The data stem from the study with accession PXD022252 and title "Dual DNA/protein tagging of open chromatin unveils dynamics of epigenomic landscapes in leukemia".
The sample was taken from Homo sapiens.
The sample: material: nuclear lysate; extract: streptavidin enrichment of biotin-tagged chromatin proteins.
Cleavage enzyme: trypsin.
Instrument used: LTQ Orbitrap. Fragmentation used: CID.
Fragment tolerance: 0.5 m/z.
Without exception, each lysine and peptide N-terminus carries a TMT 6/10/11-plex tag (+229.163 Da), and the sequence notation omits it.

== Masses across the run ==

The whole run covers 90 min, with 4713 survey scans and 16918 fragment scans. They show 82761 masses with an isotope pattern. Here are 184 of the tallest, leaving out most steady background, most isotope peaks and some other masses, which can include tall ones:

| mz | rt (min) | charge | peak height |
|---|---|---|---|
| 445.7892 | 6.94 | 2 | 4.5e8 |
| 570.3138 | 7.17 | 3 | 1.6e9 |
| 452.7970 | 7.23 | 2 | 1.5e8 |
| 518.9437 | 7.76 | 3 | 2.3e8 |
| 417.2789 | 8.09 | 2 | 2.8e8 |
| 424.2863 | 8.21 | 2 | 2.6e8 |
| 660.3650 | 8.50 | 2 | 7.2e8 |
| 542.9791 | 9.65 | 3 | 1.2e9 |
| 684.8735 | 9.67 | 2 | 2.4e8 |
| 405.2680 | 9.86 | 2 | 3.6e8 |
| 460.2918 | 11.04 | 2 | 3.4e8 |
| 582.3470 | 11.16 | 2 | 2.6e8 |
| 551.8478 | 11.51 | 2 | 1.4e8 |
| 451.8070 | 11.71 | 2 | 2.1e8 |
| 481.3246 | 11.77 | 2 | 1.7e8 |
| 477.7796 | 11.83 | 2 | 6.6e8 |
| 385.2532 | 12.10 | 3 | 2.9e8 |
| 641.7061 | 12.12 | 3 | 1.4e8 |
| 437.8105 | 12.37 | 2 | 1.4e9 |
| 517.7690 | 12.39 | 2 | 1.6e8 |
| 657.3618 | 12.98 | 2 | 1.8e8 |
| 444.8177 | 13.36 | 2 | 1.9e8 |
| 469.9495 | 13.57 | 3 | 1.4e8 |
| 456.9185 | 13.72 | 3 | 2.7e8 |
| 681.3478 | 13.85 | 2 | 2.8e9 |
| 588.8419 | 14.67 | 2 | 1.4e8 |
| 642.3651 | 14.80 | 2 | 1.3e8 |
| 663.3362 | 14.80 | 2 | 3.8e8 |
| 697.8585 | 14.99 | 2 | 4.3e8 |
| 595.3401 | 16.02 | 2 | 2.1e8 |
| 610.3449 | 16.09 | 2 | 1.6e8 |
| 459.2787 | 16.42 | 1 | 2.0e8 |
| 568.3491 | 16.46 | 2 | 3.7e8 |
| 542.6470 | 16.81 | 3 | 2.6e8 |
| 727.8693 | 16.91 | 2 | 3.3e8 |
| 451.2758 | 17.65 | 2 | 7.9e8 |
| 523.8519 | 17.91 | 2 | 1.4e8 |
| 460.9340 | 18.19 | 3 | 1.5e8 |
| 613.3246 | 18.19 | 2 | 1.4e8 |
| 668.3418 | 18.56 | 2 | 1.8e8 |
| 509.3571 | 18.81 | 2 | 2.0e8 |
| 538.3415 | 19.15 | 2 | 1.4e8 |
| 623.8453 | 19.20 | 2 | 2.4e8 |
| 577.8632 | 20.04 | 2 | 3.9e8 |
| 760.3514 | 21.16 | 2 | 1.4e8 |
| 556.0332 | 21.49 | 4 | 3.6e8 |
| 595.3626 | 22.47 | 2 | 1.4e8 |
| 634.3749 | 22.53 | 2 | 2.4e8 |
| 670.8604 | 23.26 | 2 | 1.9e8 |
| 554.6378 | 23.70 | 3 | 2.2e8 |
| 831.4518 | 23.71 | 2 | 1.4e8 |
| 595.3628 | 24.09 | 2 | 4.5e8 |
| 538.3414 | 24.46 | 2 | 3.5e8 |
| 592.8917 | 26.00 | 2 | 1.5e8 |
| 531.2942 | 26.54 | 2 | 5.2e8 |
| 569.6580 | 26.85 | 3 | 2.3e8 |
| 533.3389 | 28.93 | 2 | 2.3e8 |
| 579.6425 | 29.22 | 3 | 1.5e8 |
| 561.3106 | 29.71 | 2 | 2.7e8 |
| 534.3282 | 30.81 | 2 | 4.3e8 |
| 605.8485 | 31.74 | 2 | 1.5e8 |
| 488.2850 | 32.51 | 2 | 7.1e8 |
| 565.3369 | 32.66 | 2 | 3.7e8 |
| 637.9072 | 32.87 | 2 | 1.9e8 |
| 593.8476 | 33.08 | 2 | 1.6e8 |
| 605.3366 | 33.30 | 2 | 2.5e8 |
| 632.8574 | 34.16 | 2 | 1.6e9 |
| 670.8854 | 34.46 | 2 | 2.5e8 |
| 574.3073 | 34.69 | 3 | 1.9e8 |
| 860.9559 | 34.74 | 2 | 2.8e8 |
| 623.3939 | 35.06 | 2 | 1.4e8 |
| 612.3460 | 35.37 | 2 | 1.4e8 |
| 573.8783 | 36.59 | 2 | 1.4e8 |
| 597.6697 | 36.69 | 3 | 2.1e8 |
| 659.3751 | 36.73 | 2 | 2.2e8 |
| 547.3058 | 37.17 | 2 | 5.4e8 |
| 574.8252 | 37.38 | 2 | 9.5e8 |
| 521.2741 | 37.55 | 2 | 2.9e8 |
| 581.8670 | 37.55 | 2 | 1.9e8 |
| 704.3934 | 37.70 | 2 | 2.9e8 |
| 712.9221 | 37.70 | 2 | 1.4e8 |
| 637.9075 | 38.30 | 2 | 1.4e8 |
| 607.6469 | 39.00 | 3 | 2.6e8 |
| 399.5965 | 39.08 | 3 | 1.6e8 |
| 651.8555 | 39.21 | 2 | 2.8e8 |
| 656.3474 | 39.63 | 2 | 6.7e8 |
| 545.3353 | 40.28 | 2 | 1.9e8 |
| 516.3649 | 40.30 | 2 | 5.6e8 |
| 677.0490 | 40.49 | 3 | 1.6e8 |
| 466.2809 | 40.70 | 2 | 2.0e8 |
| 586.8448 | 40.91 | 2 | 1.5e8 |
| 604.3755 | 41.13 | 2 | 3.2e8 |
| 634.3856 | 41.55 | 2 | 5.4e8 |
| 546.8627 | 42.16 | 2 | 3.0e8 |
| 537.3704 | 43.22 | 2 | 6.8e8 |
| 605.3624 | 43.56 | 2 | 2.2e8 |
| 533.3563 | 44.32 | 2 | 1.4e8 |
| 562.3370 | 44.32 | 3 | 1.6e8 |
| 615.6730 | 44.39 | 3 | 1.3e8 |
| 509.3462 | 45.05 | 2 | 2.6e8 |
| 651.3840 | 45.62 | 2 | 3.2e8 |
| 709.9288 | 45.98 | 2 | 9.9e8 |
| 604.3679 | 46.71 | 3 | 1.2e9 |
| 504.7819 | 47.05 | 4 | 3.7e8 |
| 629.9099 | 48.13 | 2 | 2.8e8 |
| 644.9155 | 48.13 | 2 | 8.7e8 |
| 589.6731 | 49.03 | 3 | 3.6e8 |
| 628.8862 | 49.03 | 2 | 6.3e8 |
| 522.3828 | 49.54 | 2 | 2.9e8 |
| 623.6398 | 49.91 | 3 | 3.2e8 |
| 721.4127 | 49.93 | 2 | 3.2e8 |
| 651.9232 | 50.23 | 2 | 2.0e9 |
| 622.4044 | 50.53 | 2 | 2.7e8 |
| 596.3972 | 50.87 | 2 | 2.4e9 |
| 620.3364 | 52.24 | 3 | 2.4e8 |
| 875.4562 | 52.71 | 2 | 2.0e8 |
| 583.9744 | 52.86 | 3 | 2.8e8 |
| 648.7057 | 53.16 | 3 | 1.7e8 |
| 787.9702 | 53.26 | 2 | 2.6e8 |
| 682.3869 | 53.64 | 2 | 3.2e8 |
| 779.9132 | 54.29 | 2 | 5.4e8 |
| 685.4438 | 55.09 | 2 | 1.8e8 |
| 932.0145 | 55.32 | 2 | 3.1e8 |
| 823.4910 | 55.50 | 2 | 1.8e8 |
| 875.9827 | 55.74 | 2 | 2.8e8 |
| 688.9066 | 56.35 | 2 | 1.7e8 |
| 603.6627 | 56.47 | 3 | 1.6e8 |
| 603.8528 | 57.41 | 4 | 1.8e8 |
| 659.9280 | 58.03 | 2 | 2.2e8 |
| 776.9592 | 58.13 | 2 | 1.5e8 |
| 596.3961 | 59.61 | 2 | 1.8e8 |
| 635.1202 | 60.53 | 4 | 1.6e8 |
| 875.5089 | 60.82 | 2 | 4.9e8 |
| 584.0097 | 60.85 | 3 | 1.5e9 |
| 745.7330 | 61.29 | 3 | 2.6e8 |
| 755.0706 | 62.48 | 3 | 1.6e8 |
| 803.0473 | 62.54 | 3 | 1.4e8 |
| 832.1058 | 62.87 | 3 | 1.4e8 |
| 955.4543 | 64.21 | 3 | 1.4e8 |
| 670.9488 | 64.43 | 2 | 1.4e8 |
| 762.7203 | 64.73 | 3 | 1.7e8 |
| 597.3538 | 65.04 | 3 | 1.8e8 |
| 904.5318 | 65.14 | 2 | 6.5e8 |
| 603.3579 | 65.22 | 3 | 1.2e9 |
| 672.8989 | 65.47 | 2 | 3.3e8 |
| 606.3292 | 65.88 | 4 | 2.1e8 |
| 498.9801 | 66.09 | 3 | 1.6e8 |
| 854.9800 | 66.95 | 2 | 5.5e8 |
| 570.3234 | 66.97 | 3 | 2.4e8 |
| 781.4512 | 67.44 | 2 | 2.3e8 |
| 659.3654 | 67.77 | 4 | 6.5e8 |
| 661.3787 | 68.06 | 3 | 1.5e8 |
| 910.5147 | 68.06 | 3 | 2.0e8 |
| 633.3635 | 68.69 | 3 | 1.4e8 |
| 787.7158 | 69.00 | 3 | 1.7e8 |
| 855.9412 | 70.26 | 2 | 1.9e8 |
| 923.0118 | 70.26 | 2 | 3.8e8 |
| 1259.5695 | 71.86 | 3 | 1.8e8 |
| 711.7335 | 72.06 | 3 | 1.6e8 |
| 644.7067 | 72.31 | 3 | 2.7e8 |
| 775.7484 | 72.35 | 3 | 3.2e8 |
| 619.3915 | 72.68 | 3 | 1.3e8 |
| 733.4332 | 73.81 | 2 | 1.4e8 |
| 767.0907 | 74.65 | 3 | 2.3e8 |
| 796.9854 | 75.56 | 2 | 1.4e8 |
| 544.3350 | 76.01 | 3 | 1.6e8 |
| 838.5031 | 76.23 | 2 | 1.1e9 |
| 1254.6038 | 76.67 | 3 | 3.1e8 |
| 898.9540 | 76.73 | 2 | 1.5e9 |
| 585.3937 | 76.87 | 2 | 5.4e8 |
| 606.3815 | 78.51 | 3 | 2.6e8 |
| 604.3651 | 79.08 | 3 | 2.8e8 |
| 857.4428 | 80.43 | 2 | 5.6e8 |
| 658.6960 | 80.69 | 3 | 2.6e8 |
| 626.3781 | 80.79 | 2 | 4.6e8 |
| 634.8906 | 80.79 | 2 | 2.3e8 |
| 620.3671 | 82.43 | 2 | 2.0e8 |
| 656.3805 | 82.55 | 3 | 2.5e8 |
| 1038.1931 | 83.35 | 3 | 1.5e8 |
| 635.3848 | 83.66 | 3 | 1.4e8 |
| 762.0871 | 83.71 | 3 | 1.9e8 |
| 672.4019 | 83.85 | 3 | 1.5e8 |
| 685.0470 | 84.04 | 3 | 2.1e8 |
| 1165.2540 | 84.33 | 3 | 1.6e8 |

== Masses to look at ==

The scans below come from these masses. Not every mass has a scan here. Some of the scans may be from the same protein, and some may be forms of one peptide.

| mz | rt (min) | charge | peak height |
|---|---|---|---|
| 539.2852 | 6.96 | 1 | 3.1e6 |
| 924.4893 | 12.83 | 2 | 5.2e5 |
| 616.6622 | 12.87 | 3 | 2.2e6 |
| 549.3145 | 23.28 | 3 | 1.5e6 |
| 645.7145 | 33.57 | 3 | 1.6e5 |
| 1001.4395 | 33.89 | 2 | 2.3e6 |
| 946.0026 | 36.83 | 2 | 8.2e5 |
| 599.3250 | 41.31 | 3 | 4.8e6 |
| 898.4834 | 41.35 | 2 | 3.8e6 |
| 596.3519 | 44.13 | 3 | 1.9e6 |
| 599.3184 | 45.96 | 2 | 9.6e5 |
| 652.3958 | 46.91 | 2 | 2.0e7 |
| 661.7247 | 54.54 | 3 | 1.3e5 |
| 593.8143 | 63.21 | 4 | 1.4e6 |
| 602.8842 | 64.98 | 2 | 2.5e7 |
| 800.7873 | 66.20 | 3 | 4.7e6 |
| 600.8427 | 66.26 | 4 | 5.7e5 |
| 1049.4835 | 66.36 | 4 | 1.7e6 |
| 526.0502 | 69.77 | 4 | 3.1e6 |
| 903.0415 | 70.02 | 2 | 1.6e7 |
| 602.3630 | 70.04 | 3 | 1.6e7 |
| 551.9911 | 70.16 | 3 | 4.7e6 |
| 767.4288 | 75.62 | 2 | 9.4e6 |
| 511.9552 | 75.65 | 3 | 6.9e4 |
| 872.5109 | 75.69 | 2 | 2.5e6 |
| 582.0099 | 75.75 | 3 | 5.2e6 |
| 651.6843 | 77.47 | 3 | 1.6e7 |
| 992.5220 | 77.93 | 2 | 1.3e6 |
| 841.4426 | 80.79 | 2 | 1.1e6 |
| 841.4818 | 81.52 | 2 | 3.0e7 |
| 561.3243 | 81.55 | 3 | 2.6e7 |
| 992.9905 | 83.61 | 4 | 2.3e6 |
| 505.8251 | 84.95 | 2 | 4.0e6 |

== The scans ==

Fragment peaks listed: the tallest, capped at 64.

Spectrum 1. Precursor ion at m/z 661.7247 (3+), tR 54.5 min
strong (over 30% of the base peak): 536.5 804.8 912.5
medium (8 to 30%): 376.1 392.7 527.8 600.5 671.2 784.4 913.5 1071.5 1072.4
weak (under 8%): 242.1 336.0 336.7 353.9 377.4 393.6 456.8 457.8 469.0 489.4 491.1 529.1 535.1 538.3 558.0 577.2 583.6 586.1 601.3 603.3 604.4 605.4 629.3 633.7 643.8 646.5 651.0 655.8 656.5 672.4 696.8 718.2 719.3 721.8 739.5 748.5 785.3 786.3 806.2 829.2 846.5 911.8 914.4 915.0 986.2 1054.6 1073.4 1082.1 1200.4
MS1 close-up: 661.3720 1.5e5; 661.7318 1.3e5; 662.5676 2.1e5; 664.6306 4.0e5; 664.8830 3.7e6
Rank 1: ISQLIQPQQDNLK, firm, 99%
Interpreted peaks: y7(2+) = 536.5 | b6 = 912.5 | b12(2+) = 804.8 | b6 M+1 = 913.5 | y7-NH3(2+) or y7-H2O(2+) = 527.8 | b5 = 784.4 | y1 = 376.1 | y7 = 1071.5 | b5(2+) = 392.7 | b4 = 671.2 | y8(2+) = 600.5 | b4 M+1 = 672.4 | b6(2+) = 456.8 | y4 = 718.2 | b5 M+1 = 785.3 | y4 M+1 = 719.3

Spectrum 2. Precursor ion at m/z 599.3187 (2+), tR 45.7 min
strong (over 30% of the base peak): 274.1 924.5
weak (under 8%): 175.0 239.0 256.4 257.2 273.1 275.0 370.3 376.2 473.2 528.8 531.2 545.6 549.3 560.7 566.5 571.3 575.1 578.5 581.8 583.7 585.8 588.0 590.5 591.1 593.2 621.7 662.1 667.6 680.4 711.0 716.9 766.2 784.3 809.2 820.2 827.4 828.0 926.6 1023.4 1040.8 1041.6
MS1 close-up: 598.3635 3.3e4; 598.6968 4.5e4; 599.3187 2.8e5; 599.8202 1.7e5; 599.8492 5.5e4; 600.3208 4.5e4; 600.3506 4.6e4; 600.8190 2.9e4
Rank 1: AMVFMDVR, firm, 98%
Interpreted peaks: b6 = 924.5 | y2 = 274.1 | y1 = 175.0 | b3 = 531.2 | y2-NH3 = 257.2 | precursor-H2O(2+) = 590.5 | b7 = 1023.4

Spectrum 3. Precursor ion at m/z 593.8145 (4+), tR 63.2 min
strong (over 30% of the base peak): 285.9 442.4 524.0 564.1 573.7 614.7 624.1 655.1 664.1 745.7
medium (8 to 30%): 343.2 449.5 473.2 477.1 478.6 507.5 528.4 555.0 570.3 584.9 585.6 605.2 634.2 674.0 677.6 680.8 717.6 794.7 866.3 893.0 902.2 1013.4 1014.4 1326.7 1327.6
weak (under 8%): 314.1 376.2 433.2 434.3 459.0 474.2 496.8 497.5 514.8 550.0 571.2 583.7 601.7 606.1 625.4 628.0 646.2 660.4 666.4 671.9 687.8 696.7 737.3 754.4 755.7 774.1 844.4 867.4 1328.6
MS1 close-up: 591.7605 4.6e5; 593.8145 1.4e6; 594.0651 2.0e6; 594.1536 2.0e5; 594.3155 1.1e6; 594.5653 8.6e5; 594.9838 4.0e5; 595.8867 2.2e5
Rank 1: YNTEEFITVYPTDPPK, firm, 99%
Interpreted peaks: y7(2+) = 524.0 | y9(2+) = 624.1 | b8(2+) = 614.7 | y3(2+) = 285.9 | b9(2+) = 664.1 | y8(2+) = 573.7 | b10(2+) = 745.7 | y6(2+) = 442.4 | y2 = 473.2 | y3 = 570.3 | b9 = 1326.7 | b6 = 1013.4 | b13(2+) = 902.2 | b8-H2O(2+) = 605.2 | b5 = 866.3 | b9 M+1 = 1327.6 | y10(2+) = 680.8 | y4(2+) = 343.2 | b13-H2O(2+) = 893.0 | b6 M+1 = 1014.4 | y3 M+1 = 571.2 | b5 M+1 = 867.4 | y2 M+1 = 474.2 | y1 = 376.2 | b4 = 737.3 | y11(2+) = 754.4 | b12(2+) = 844.4

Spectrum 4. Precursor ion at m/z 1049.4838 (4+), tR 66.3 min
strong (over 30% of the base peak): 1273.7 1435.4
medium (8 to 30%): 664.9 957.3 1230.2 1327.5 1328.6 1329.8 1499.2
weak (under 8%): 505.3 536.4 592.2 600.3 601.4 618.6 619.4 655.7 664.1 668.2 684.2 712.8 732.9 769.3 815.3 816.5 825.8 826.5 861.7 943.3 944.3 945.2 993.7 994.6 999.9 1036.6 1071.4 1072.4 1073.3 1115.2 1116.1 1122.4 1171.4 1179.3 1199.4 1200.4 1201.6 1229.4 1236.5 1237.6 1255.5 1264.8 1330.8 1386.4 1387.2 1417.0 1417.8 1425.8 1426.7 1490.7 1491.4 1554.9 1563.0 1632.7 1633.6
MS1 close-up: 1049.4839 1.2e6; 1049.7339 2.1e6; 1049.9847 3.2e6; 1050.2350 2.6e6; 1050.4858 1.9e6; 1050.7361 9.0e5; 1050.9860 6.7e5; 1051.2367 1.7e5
Rank 1: GSMYM(+15.99)QQQQPLLSTQDFNMAADIDPQNADVYHHR, fair, 75%; alternatively GSM(+15.99)YMQQQQPLLSTQDFNMAADIDPQNADVYHHR, speculative, 25%
Same sequence; the site is what is uncertain.
Interpreted peaks for the leading candidate: y25(3+) = 957.3 | b9 = 1327.5 | b9 M+1 = 1328.6 | y26(2+) = 1499.2 | b5 = 815.3 | b6 = 943.3 | b7 = 1071.4 | b6 M+1 = 944.3 | b7 M+1 = 1072.4 | b19(2+) = 1237.6 | b8 = 1199.4 | y10 = 1236.5 | b4 = 668.2 | b8 M+1 = 1200.4 | y21(2+) = 1229.4 | b3 = 505.3

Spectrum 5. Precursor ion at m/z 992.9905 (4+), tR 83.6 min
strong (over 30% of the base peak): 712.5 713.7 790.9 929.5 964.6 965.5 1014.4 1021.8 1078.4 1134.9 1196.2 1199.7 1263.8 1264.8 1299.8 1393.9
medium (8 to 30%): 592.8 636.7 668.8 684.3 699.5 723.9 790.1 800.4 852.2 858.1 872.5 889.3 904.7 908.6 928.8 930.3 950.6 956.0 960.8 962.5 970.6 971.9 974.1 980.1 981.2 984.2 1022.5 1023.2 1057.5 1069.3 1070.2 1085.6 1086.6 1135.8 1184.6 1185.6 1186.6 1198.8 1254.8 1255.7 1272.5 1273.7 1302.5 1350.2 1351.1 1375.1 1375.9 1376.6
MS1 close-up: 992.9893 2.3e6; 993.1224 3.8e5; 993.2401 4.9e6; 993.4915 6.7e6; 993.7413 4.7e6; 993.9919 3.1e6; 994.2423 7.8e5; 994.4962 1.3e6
Rank 1: IQDLTGLDVSTAEELQVANYGVGGQYEPHFDFAR, good, 90%
Interpreted peaks: y17(2+) = 964.6 | y19(2+) = 1078.4 | y18(2+) = 1014.4 | b17(2+) = 1021.8 | y22(2+) = 1263.8 | y20(2+) = 1134.9 | y12(2+) = 712.5 | b8 = 1085.6 | b7 = 970.6 | b9 = 1184.6 | b8 M+1 = 1086.6 | b5 = 800.4 | b4 = 699.5 | b23(2+) = 1302.5 | y7 = 889.3 | b10-NH3 or y22-H2O(2+) = 1254.8

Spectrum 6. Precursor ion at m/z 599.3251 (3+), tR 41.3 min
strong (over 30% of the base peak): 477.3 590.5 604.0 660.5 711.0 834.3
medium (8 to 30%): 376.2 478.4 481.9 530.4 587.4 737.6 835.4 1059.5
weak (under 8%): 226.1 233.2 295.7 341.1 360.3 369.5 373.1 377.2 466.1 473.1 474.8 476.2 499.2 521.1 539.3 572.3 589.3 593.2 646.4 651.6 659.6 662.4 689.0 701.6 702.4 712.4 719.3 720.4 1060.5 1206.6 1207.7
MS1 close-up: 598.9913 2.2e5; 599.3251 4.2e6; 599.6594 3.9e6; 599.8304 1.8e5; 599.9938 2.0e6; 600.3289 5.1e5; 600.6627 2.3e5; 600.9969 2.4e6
Rank 1: GPDGYDPQFITK, firm, 99%
Interpreted peaks: b10(2+) = 660.5 | y2 = 477.3 | b11(2+) = 711.0 | b9(2+) = 604.0 | y3 = 590.5 | b6 = 834.3 | y1 = 376.2 | y6(2+) = 481.9 | b8 = 1059.5 | b8(2+) or y7-H2O(2+) = 530.4 | b6 M+1 = 835.4 | y2 M+1 = 478.4 | b8 M+1 = 1060.5 | b5 = 719.3 | b9 = 1206.6 | y4(2+) = 369.5 | y1 M+1 = 377.2 | b9 M+1 = 1207.7 | b7(2+) = 466.1 | b5 M+1 = 720.4

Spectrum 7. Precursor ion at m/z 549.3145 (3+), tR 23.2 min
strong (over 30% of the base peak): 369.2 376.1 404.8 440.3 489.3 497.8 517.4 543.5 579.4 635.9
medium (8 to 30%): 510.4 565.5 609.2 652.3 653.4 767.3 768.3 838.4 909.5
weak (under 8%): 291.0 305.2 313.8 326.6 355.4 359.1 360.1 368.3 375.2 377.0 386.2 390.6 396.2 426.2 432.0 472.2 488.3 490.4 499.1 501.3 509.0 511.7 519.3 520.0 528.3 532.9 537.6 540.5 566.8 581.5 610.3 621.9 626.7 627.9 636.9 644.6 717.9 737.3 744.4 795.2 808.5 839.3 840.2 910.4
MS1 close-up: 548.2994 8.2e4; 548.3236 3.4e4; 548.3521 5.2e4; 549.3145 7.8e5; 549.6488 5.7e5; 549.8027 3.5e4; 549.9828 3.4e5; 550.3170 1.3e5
Rank 1: EIHQAADYLK, firm, 99%
Interpreted peaks: b7(2+) = 497.8 | b5(2+) = 404.8 | b8(2+) = 579.4 | y2 = 489.3 | b4(2+) = 369.2 | y1 = 376.1 | precursor-H2O(3+) = 543.5 | b6(2+) = 440.3 | b9(2+) = 635.9 | b3 = 609.2 | y3 = 652.3 | y4 = 767.3 | y5 = 838.4 | y6 = 909.5 | y3 M+1 = 653.4 | y7-H2O(2+) = 510.4 | y4 M+1 = 768.3 | y1 M+1 = 377.0 | y2 M+1 = 490.4 | y5 M+1 = 839.3 | y7(2+) = 519.3 | b3 M+1 = 610.3 | y6 M+1 = 910.4 | b3(2+) = 305.2

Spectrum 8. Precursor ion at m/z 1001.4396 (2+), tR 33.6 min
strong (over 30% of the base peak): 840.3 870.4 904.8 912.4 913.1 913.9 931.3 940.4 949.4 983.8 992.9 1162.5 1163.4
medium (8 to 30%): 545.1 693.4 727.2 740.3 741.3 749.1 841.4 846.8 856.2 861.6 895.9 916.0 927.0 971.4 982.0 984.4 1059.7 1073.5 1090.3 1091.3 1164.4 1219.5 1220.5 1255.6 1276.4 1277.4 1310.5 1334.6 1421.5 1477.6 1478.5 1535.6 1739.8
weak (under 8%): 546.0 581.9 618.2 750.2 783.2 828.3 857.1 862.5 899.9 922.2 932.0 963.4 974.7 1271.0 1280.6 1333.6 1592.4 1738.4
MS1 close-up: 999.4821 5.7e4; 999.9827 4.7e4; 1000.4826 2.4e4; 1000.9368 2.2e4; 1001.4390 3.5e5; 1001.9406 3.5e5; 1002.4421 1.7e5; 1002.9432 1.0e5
Rank 1: GGGGSFGYSYGGGSGGGFSAS, firm, 99%
Interpreted peaks: b8 = 912.4 | y11 = 840.3 | b10 = 1162.5 | y13 = 1090.3 | y11 M+1 = 841.4 | y15 = 1310.5 | a9 = 971.4 | b11 = 1219.5 | b5 = 545.1 | b15 = 1477.6 | b13 = 1333.6 | y10 = 783.2

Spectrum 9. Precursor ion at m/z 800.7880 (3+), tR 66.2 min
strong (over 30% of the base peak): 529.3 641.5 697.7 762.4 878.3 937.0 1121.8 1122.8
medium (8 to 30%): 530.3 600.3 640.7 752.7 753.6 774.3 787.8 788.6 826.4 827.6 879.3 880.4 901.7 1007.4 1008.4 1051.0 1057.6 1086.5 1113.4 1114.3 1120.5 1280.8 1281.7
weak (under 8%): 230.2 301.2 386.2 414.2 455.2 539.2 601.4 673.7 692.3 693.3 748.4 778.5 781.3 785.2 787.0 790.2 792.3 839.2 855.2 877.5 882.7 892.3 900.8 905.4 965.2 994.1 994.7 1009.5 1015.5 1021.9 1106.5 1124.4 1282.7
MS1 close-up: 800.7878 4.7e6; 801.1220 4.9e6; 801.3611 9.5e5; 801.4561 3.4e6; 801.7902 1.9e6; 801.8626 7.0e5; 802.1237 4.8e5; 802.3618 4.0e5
Rank 1: ALDYADELPKPEQLAIR, firm, 99%
Interpreted peaks: y11(2+) = 762.4 | y14(2+) = 937.0 | y10(2+) = 697.7 | b6 = 878.3 | b3 = 529.3 | y9(2+) = 640.7 | b7 = 1007.4 | y7 = 826.4 | b15(2+) = 1057.6 | b6 M+1 = 879.3 | b7 M+1 = 1008.4 | y16(2+) = 1051.0 | b8 = 1120.5 | b10(2+) = 787.8 | y9 = 1280.8 | b16(2+) = 1113.4 | y9 M+1 = 1281.7 | y5 = 600.3 | b3 M+1 = 530.3 | y7 M+1 = 827.6 | b4 = 692.3 | b12(2+) = 900.8 | b2 = 414.2 | b13(2+) = 965.2 | b1 = 301.2 | y5 M+1 = 601.4 | y15(2+) = 994.1 | b4 M+1 = 693.3 | a2 = 386.2 | y4-NH3 = 455.2 | y13(2+) = 855.2

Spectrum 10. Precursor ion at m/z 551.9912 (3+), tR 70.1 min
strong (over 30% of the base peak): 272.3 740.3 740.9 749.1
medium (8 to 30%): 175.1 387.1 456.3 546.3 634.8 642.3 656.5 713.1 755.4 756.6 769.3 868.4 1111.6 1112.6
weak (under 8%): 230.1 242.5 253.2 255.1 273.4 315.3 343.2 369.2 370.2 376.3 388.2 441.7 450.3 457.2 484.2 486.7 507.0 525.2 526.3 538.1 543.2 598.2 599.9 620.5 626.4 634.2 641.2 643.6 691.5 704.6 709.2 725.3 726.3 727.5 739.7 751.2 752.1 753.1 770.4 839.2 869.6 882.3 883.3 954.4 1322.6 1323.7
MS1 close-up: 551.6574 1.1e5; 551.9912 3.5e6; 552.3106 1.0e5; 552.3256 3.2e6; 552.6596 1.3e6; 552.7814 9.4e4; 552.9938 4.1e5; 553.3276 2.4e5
Rank 1: LLWLIQDRPDR, firm, 99%
Interpreted peaks: b10(2+) = 740.3 | y4(2+) = 272.3 | b4 = 755.4 | b3 = 642.3 | b7 = 1111.6 | y1 = 175.1 | y10(2+) = 656.5 | b7 M+1 = 1112.6 | y3 = 387.1 | y6-NH3 = 769.3 | b2 = 456.3 | b4 M+1 = 756.6 | precursor-H2O(3+) = 546.3 | b5 = 868.4 | b8(2+) = 634.8 | y9(2+) = 599.9 | b1 = 343.2 | y5-NH3 = 641.2 | y4-H2O = 525.2 | y4 = 543.2 | b5 M+1 = 869.6 | y7(2+) = 450.3 | a1 = 315.3 | y6-NH3 M+1 = 770.4 | b2 M+1 = 457.2 | y3 M+1 = 388.2

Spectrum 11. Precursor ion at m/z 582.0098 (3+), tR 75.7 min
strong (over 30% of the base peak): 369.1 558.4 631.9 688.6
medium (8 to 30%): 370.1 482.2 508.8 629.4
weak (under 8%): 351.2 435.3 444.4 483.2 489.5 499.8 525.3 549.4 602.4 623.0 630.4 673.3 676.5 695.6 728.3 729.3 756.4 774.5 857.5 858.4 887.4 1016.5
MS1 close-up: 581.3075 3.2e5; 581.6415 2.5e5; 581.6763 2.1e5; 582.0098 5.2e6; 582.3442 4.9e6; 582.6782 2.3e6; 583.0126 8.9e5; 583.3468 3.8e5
Rank 1: TTGIATIEVFLPPR, firm, 99%
Interpreted peaks: b11(2+) = 688.6 | b10(2+) = 631.9 | y3 = 369.1 | b9(2+) = 558.4 | y5 = 629.4 | b8(2+) = 508.8 | y3 M+1 = 370.1 | y4 = 482.2 | b7-H2O(2+) = 435.3 | y7 = 857.5 | y5 M+1 = 630.4 | b8 = 1016.5 | b6 = 774.5 | b7(2+) = 444.4 | y4 M+1 = 483.2 | y7 M+1 = 858.4

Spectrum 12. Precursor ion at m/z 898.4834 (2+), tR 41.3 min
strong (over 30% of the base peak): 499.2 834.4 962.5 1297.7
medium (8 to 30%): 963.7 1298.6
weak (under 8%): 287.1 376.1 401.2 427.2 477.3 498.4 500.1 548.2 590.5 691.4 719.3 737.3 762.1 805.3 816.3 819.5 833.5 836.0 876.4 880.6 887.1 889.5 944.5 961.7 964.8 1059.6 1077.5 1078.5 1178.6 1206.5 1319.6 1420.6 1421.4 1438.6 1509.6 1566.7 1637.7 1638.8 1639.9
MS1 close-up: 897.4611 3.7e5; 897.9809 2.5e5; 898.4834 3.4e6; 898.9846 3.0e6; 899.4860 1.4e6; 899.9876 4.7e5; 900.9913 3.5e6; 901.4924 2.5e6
Same neutral mass as scan 6, at another charge and at about the same time. Recurring here: scan 6's b5, b6, b9, y1, y2 and y3.
Rank 1: GPDGYDPQFITK, firm, 99%
Interpreted peaks: y6 = 962.5 | b6 = 834.4 | b3 = 499.2 | y9 = 1297.7 | y6 M+1 = 963.7 | y9 M+1 = 1298.6 | y2 = 477.3 | precursor-H2O(2+) = 889.5 | y4 = 737.3 | y3 = 590.5 | b10 = 1319.6 | y1 = 376.1 | y7 = 1077.5 | b11 = 1420.6 | b3 M+1 = 500.1 | b9 = 1206.5 | b5 = 719.3 | y11 = 1509.6 | b1 = 287.1 | y7 M+1 = 1078.5 | b6-H2O = 816.3

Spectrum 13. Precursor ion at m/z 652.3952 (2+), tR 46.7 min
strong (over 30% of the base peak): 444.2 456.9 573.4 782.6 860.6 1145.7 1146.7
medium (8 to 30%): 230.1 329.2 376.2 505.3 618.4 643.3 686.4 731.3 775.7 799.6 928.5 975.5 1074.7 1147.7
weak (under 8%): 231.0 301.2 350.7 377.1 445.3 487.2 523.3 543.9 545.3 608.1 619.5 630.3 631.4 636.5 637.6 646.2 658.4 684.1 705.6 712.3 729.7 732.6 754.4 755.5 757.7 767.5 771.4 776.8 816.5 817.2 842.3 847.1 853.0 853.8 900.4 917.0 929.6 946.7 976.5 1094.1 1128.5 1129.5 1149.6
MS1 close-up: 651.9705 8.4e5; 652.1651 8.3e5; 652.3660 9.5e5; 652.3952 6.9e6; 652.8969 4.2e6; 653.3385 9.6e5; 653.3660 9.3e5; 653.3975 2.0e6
Rank 1: VDELLEK, firm, 99%
Interpreted peaks: b2 = 444.2 | y5 = 860.6 | b3 = 573.4 | y1 = 376.2 | y6 = 975.5 | b6 = 928.5 | y4 = 731.3 | b4 = 686.4 | b5 = 799.6 | y3 = 618.4 | y2 = 505.3 | precursor-H2O(2+) = 643.3 | b1 = 329.2 | y5-H2O = 842.3 | y6 M+1 = 976.5 | a1 = 301.2 | b2 M+1 = 445.3 | a3 = 545.3 | a5 = 771.4 | b6 M+1 = 929.6 | y3 M+1 = 619.5 | y1 M+1 = 377.1 | y2-H2O = 487.2

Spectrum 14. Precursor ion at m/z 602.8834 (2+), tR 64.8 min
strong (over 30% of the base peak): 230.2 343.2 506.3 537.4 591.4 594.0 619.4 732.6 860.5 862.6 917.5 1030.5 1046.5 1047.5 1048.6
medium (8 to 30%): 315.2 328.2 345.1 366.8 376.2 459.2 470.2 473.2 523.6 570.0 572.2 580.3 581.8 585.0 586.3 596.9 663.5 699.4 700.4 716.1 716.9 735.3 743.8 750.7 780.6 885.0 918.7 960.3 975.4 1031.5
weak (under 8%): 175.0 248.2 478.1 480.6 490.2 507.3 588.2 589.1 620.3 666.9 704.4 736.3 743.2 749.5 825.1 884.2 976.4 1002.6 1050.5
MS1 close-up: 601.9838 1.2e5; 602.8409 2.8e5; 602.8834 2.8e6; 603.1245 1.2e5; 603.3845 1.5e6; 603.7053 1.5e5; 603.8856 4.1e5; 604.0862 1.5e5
Rank 1: LYLLQGIR, firm, 99%
Interpreted peaks: y7 = 862.6 | precursor-H2O(2+) = 594.0 | b4 = 732.6 | b3 = 619.4 | b6 = 917.5 | b5 = 860.5 | b2 = 506.3 | b1 = 343.2 | a3 = 591.4 | b7 = 1030.5 | a1 = 315.2 | y6 = 699.4 | y5 = 586.3 | b7 M+1 = 1031.5 | b6 M+1 = 918.7 | y3-NH3 = 328.2 | y6 M+1 = 700.4 | y3 = 345.1 | y4 = 473.2 | b2 M+1 = 507.3 | b3 M+1 = 620.3 | y1 = 175.0 | a4 = 704.4 | a7 = 1002.6

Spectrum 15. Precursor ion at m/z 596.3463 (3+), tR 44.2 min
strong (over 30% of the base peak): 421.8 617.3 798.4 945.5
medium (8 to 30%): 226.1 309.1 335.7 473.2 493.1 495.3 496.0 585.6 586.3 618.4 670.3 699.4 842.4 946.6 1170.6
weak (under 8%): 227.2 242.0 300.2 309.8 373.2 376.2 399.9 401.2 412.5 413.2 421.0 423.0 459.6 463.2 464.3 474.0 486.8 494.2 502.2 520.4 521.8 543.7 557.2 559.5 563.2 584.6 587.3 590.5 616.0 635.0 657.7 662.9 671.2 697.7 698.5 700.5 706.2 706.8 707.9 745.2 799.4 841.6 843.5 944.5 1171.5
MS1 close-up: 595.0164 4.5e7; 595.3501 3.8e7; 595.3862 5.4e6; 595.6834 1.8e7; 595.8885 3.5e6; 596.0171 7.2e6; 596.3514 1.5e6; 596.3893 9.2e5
Rank 1: NNVLQFPQPGSK, firm, 99%
Interpreted peaks: y6(2+) = 421.8 | b6 = 945.5 | y4 = 617.3 | b5 = 798.4 | b6 M+1 = 946.6 | y4(2+) = 309.1 | b6(2+) = 473.2 | y7(2+) = 495.3 | y6 = 842.4 | b8 = 1170.6 | b8(2+) = 586.3 | y4 M+1 = 618.4 | b4 = 670.3 | b4(2+) = 335.7 | y6 M+1 = 843.5 | y5(2+) = 373.2 | b8 M+1 = 1171.5 | b5 M+1 = 799.4 | y3 = 520.4 | y8(2+) = 559.5 | y1 = 376.2 | y2 = 463.2 | b7(2+) = 521.8 | b3 = 557.2 | y3-H2O = 502.2 | b4 M+1 = 671.2 | b10(2+) = 662.9 | y2 M+1 = 464.3

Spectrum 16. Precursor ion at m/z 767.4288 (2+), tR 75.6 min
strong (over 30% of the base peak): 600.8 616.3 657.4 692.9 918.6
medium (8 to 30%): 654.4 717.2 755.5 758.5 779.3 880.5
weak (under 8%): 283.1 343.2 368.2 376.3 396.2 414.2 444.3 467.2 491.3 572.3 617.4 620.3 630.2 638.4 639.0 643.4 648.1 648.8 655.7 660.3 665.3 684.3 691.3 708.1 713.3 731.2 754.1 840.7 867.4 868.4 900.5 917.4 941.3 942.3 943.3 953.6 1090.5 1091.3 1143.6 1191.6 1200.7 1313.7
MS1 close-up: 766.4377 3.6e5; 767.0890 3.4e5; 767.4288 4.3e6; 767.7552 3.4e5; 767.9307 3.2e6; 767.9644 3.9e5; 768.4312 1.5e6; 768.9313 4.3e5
Rank 1: LTPITYPQGLAM, firm, 99%
Interpreted peaks: b6 = 918.6 | y6 = 616.3 | b5 = 755.5 | b4 = 654.4 | y7 = 779.3 | precursor-H2O(2+) = 758.5 | y8 = 880.5 | b2 = 444.3 | y6 M+1 = 617.4 | y10 = 1090.5 | b8 = 1143.6 | y11 = 1191.6 | b9 = 1200.7 | b1 = 343.2 | b6-H2O = 900.5 | b10 = 1313.7 | y10 M+1 = 1091.3

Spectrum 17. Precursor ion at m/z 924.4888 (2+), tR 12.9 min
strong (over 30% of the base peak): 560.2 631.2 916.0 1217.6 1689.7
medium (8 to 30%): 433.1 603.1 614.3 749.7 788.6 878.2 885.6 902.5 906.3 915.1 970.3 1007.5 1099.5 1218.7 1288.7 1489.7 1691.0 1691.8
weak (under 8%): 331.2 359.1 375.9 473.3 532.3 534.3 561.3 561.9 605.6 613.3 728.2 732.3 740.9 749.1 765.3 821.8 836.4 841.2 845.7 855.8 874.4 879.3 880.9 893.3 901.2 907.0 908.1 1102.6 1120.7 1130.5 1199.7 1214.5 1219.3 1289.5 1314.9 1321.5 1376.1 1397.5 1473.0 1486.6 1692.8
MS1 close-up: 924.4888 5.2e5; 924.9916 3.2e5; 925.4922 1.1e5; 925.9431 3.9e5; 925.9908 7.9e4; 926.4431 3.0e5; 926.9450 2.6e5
Rank 1: ENSAPLEENTTGK, firm, 99%
Interpreted peaks: y9 = 1217.6 | b4 = 631.2 | b3 = 560.2 | y9 M+1 = 1218.7 | y12 = 1489.7 | a4 = 603.1 | b4-NH3 = 614.3 | b8 = 1099.5 | b7 = 970.3 | precursor-H2O(2+) = 915.1 | y7 = 1007.5 | y6 = 878.2 | y10 = 1288.7 | y2 = 433.1 | a3 = 532.3 | y10 M+1 = 1289.5 | y5-NH3 = 732.3 | y8-H2O = 1102.6 | y6 M+1 = 879.3 | a1 = 331.2 | b2 = 473.3 | b6 = 841.2 | b4-H2O = 613.3 | y9-H2O = 1199.7 | y3 = 534.3 | y8 = 1120.7 | b5 = 728.2 | b3 M+1 = 561.3 | b11-H2O = 1397.5

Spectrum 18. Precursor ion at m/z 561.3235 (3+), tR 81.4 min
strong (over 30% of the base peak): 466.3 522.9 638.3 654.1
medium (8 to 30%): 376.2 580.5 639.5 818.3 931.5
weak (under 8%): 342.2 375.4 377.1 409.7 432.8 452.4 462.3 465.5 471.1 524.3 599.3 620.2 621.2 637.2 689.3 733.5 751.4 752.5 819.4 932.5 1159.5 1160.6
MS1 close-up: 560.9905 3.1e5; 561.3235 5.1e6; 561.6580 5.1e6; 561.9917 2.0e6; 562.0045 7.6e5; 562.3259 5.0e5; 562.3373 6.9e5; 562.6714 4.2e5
Rank 1: TMVQELLDFK, firm, 99%
Interpreted peaks: b7(2+) = 522.9 | b6(2+) = 466.3 | y3 = 638.3 | b9(2+) = 654.1 | b8(2+) = 580.5 | y1 = 376.2 | b5 = 818.3 | y3 M+1 = 639.5 | b6 = 931.5 | y4 = 751.4 | b5(2+) = 409.7 | y3-H2O = 620.2 | y1 M+1 = 377.1 | b5 M+1 = 819.4 | b6 M+1 = 932.5 | b4 = 689.3 | y4 M+1 = 752.5 | b8 = 1159.5 | y4-H2O = 733.5 | b8 M+1 = 1160.6 | y3-H2O M+1 = 621.2

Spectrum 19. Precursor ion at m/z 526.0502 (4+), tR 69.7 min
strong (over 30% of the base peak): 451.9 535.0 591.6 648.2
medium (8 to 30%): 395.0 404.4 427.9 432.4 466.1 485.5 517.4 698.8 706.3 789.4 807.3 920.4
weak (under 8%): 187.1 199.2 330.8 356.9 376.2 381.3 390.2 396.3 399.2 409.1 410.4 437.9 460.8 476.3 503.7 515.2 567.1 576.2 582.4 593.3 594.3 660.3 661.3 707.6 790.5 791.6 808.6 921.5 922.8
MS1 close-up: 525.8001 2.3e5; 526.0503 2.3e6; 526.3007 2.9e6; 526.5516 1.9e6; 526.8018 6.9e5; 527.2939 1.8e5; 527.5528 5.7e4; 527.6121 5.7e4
Rank 1: FTDITLIVDGHHFK, firm, 99%
Interpreted peaks: y8(2+) = 591.6 | y7(2+) = 535.0 | y9(2+) = 648.2 | y6(2+) = 485.5 | y10(2+) = 698.8 | y5(2+) = 427.9 | b5-H2O = 789.4 | b5(2+) = 404.4 | b5 = 807.3 | y9(3+) = 432.4 | y10(3+) = 466.1 | b6 = 920.4 | b4 = 706.3 | b7(2+) = 517.4 | b3 = 593.3 | b6 M+1 = 921.5 | b5-H2O M+1 = 790.5 | y3 = 660.3 | y3(2+) = 330.8 | y8-H2O(2+) = 582.4 | y1 = 376.2 | y11(3+) = 503.7 | b3 M+1 = 594.3 | y3 M+1 = 661.3

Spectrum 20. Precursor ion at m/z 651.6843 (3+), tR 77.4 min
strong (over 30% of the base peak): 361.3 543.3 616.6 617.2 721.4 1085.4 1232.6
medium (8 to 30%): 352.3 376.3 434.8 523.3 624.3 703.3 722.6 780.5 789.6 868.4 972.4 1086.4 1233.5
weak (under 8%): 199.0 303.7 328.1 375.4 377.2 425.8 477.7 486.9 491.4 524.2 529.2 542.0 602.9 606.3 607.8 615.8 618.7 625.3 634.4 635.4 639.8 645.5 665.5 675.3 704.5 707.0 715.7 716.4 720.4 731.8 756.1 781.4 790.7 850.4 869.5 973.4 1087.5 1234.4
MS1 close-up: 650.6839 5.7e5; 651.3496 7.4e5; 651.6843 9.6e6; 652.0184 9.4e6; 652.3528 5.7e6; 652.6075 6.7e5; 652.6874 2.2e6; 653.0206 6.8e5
Rank 1: FSYESELFPTFK, firm, 99%
Interpreted peaks: y4 = 721.4 | b7(2+) = 543.3 | y4(2+) = 361.3 | b8(2+) = 617.2 | b8 = 1232.6 | b7 = 1085.4 | b11-H2O(2+) or y11-NH3(2+) = 780.5 | y5(2+) = 434.8 | b8 M+1 = 1233.5 | y4 M+1 = 722.6 | y1 = 376.3 | y4-H2O = 703.3 | y2 = 523.3 | b7 M+1 = 1086.4 | b6 = 972.4 | b11(2+) = 789.6 | y3 = 624.3 | y5 = 868.4 | b9(2+) = 665.5 | b6(2+) = 486.9 | b6 M+1 = 973.4 | b6-H2O(2+) = 477.7 | b10(2+) = 715.7 | b8-H2O(2+) = 607.8 | y4-H2O M+1 = 704.5 | y2 M+1 = 524.2 | y3 M+1 = 625.3 | y5 M+1 = 869.5 | b10-H2O(2+) = 707.0 | y6(2+) = 491.4

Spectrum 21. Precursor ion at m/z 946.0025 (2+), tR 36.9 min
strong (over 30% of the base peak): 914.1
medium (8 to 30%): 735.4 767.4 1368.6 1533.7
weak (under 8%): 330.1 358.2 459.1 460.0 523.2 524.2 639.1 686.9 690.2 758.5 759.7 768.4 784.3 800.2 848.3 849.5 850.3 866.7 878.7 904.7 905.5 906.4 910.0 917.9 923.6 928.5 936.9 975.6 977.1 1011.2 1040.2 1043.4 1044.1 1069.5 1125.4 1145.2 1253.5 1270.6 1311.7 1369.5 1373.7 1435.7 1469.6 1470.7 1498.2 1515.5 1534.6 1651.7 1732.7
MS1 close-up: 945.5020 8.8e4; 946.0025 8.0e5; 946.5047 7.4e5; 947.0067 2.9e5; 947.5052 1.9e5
Rank 1: QPPSQFEPLDM(+15.99)K, firm, 99%
Interpreted peaks: b6 = 914.1 | b5 or y11(2+) = 767.4 | y11 = 1533.7 | b10 = 1368.6 | y2 = 523.2 | b7 = 1043.4 | y5 = 848.3 | y5 M+1 = 849.5 | b10 M+1 = 1369.5 | y11 M+1 = 1534.6

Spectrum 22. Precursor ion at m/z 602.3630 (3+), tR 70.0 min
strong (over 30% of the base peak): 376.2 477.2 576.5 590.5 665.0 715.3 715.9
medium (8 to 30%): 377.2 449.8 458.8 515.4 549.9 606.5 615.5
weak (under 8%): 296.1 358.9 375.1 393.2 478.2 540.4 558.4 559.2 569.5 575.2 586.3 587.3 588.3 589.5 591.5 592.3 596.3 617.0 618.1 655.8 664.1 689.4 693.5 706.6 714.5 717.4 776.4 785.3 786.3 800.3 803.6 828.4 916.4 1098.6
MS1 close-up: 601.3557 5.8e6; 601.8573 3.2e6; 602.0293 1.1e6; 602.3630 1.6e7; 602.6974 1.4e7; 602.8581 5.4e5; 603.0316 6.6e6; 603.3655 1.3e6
Rank 1: SAEQASILSLVTK, firm, 99%
Interpreted peaks: b11(2+) = 665.0 | b12(2+) = 715.3 | y1 = 376.2 | y3 = 576.5 | y2 = 477.2 | b9-H2O(2+) = 549.9 | b7-H2O(2+) = 449.8 | b10(2+) = 615.5 | b10-H2O(2+) = 606.5 | b8(2+) = 515.4 | y1 M+1 = 377.2 | b7(2+) = 458.8 | y2 M+1 = 478.2 | b6-H2O(2+) = 393.2 | b6-H2O = 785.3 | precursor-H2O(3+) = 596.3 | y5 = 776.4 | b9-H2O = 1098.6 | y4 = 689.4 | b12-H2O(2+) = 706.6 | b7 = 916.4

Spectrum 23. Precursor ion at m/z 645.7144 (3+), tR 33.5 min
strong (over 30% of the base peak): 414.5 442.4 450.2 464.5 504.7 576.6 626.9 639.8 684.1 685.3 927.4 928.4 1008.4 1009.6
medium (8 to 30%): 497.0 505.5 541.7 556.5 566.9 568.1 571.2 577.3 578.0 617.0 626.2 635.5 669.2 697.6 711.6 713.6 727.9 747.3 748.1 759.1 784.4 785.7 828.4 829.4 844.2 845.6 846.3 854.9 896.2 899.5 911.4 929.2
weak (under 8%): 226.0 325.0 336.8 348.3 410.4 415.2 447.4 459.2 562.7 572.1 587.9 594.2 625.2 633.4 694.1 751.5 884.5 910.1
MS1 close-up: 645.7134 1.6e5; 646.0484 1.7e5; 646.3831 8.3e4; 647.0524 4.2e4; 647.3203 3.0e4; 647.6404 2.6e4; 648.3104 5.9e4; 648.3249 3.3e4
Rank 1: SR(+14.02)GVGGAVPGAVLEPVAR, fair, 80%; alternatively something else, speculative, 20%
Interpreted peaks: b8(2+) = 464.5 | b8 = 927.4 | y4 = 442.4 | y10(2+) = 504.7 | b12(2+) = 626.9 | y6 = 684.1 | precursor-H2O(3+) = 639.8 | b8 M+1 = 928.4 | y10 = 1008.4 | b7(2+) = 414.5 | b11(2+) = 576.6 | y9 = 911.4 | y5 = 571.2 | b7 = 828.4 | b14(2+) = 747.3 | b16(2+) = 845.6 | b10(2+) = 541.7 | b7 M+1 = 829.4 | b4-H2O = 625.2 | y5 M+1 = 572.1 | a2 = 459.2

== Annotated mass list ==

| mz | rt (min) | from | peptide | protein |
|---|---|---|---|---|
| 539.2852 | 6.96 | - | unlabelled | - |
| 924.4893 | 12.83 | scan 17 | ENSAPLEENTTGK | ZNF131 |
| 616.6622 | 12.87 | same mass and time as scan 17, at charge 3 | ENSAPLEENTTGK | ZNF131 |
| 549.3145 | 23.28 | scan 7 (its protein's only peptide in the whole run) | EIHQAADYLK | MYNN (rests on one peptide) |
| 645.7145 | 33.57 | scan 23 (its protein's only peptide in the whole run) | SR(+14.02)GVGGAVPGAVLEPVAR (uncertain) | PKP3, if the peptide is right (rests on one peptide) |
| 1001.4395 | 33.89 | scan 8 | GGGGSFGYSYGGGSGGGFSAS | KRT9 (or a close relative), a contaminant |
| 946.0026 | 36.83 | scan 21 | QPPSQFEPLDM(+15.99)K | MCM7 |
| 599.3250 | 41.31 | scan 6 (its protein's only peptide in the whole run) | GPDGYDPQFITK | MOV10 (rests on one peptide) |
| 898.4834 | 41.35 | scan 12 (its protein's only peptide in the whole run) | GPDGYDPQFITK | MOV10 (rests on one peptide) |
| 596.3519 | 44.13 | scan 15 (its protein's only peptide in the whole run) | NNVLQFPQPGSK | TAF3 (rests on one peptide) |
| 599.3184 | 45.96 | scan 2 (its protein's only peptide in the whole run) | AMVFMDVR | VPS13A (rests on one peptide) |
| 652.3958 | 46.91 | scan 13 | VDELLEK | NT5C3A |
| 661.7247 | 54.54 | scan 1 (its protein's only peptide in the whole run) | ISQLIQPQQDNLK | CEP295 (rests on one peptide) |
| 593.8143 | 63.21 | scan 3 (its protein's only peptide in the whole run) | YNTEEFITVYPTDPPK | OTULIN (rests on one peptide) |
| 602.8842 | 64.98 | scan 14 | LYLLQGIR | NUB1 |
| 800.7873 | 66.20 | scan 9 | ALDYADELPKPEQLAIR | RANBP2 |
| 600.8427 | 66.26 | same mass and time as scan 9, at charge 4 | ALDYADELPKPEQLAIR | RANBP2 |
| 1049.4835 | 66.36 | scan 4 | GSMYM(+15.99)QQQQPLLSTQDFNMAADIDPQNADVYHHR (site uncertain) | TOMM70 |
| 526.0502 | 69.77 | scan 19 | FTDITLIVDGHHFK | ZNF131 |
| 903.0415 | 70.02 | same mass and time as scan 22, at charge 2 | SAEQASILSLVTK | ILF2 |
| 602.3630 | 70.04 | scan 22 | SAEQASILSLVTK | ILF2 |
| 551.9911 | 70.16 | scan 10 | LLWLIQDRPDR | MCM7 |
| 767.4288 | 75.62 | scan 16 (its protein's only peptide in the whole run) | LTPITYPQGLAM | RAC1 (rests on one peptide) |
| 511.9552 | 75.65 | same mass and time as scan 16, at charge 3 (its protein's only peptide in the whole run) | LTPITYPQGLAM | RAC1 (rests on one peptide) |
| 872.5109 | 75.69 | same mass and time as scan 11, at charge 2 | TTGIATIEVFLPPR | NUB1 |
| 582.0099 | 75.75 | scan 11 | TTGIATIEVFLPPR | NUB1 |
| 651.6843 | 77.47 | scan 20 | FSYESELFPTFK | RIOK2 |
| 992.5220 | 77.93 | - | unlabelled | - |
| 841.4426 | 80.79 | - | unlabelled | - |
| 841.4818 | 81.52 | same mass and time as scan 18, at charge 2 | TMVQELLDFK | CUL4B |
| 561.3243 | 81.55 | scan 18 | TMVQELLDFK | CUL4B |
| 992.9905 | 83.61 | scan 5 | IQDLTGLDVSTAEELQVANYGVGGQYEPHFDFAR | P4HA1 |
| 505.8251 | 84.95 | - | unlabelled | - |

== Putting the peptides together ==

- Scans 10 and 21: 2 peptides of DNA replication licensing factor MCM7 (MCM7, P33993). These scans cover residues 517-527 and 546-557 of its 719 residues.
- Scans 11 and 14: 2 peptides of NEDD8 ultimate buster 1 (NUB1, Q9Y5A7). These scans cover residues 79-92 and 342-349 of its 615 residues.
- Scans 17 and 19: 2 peptides of Zinc finger protein 131 (ZNF131, P52739). These scans cover residues 33-46 and 127-139 of its 623 residues.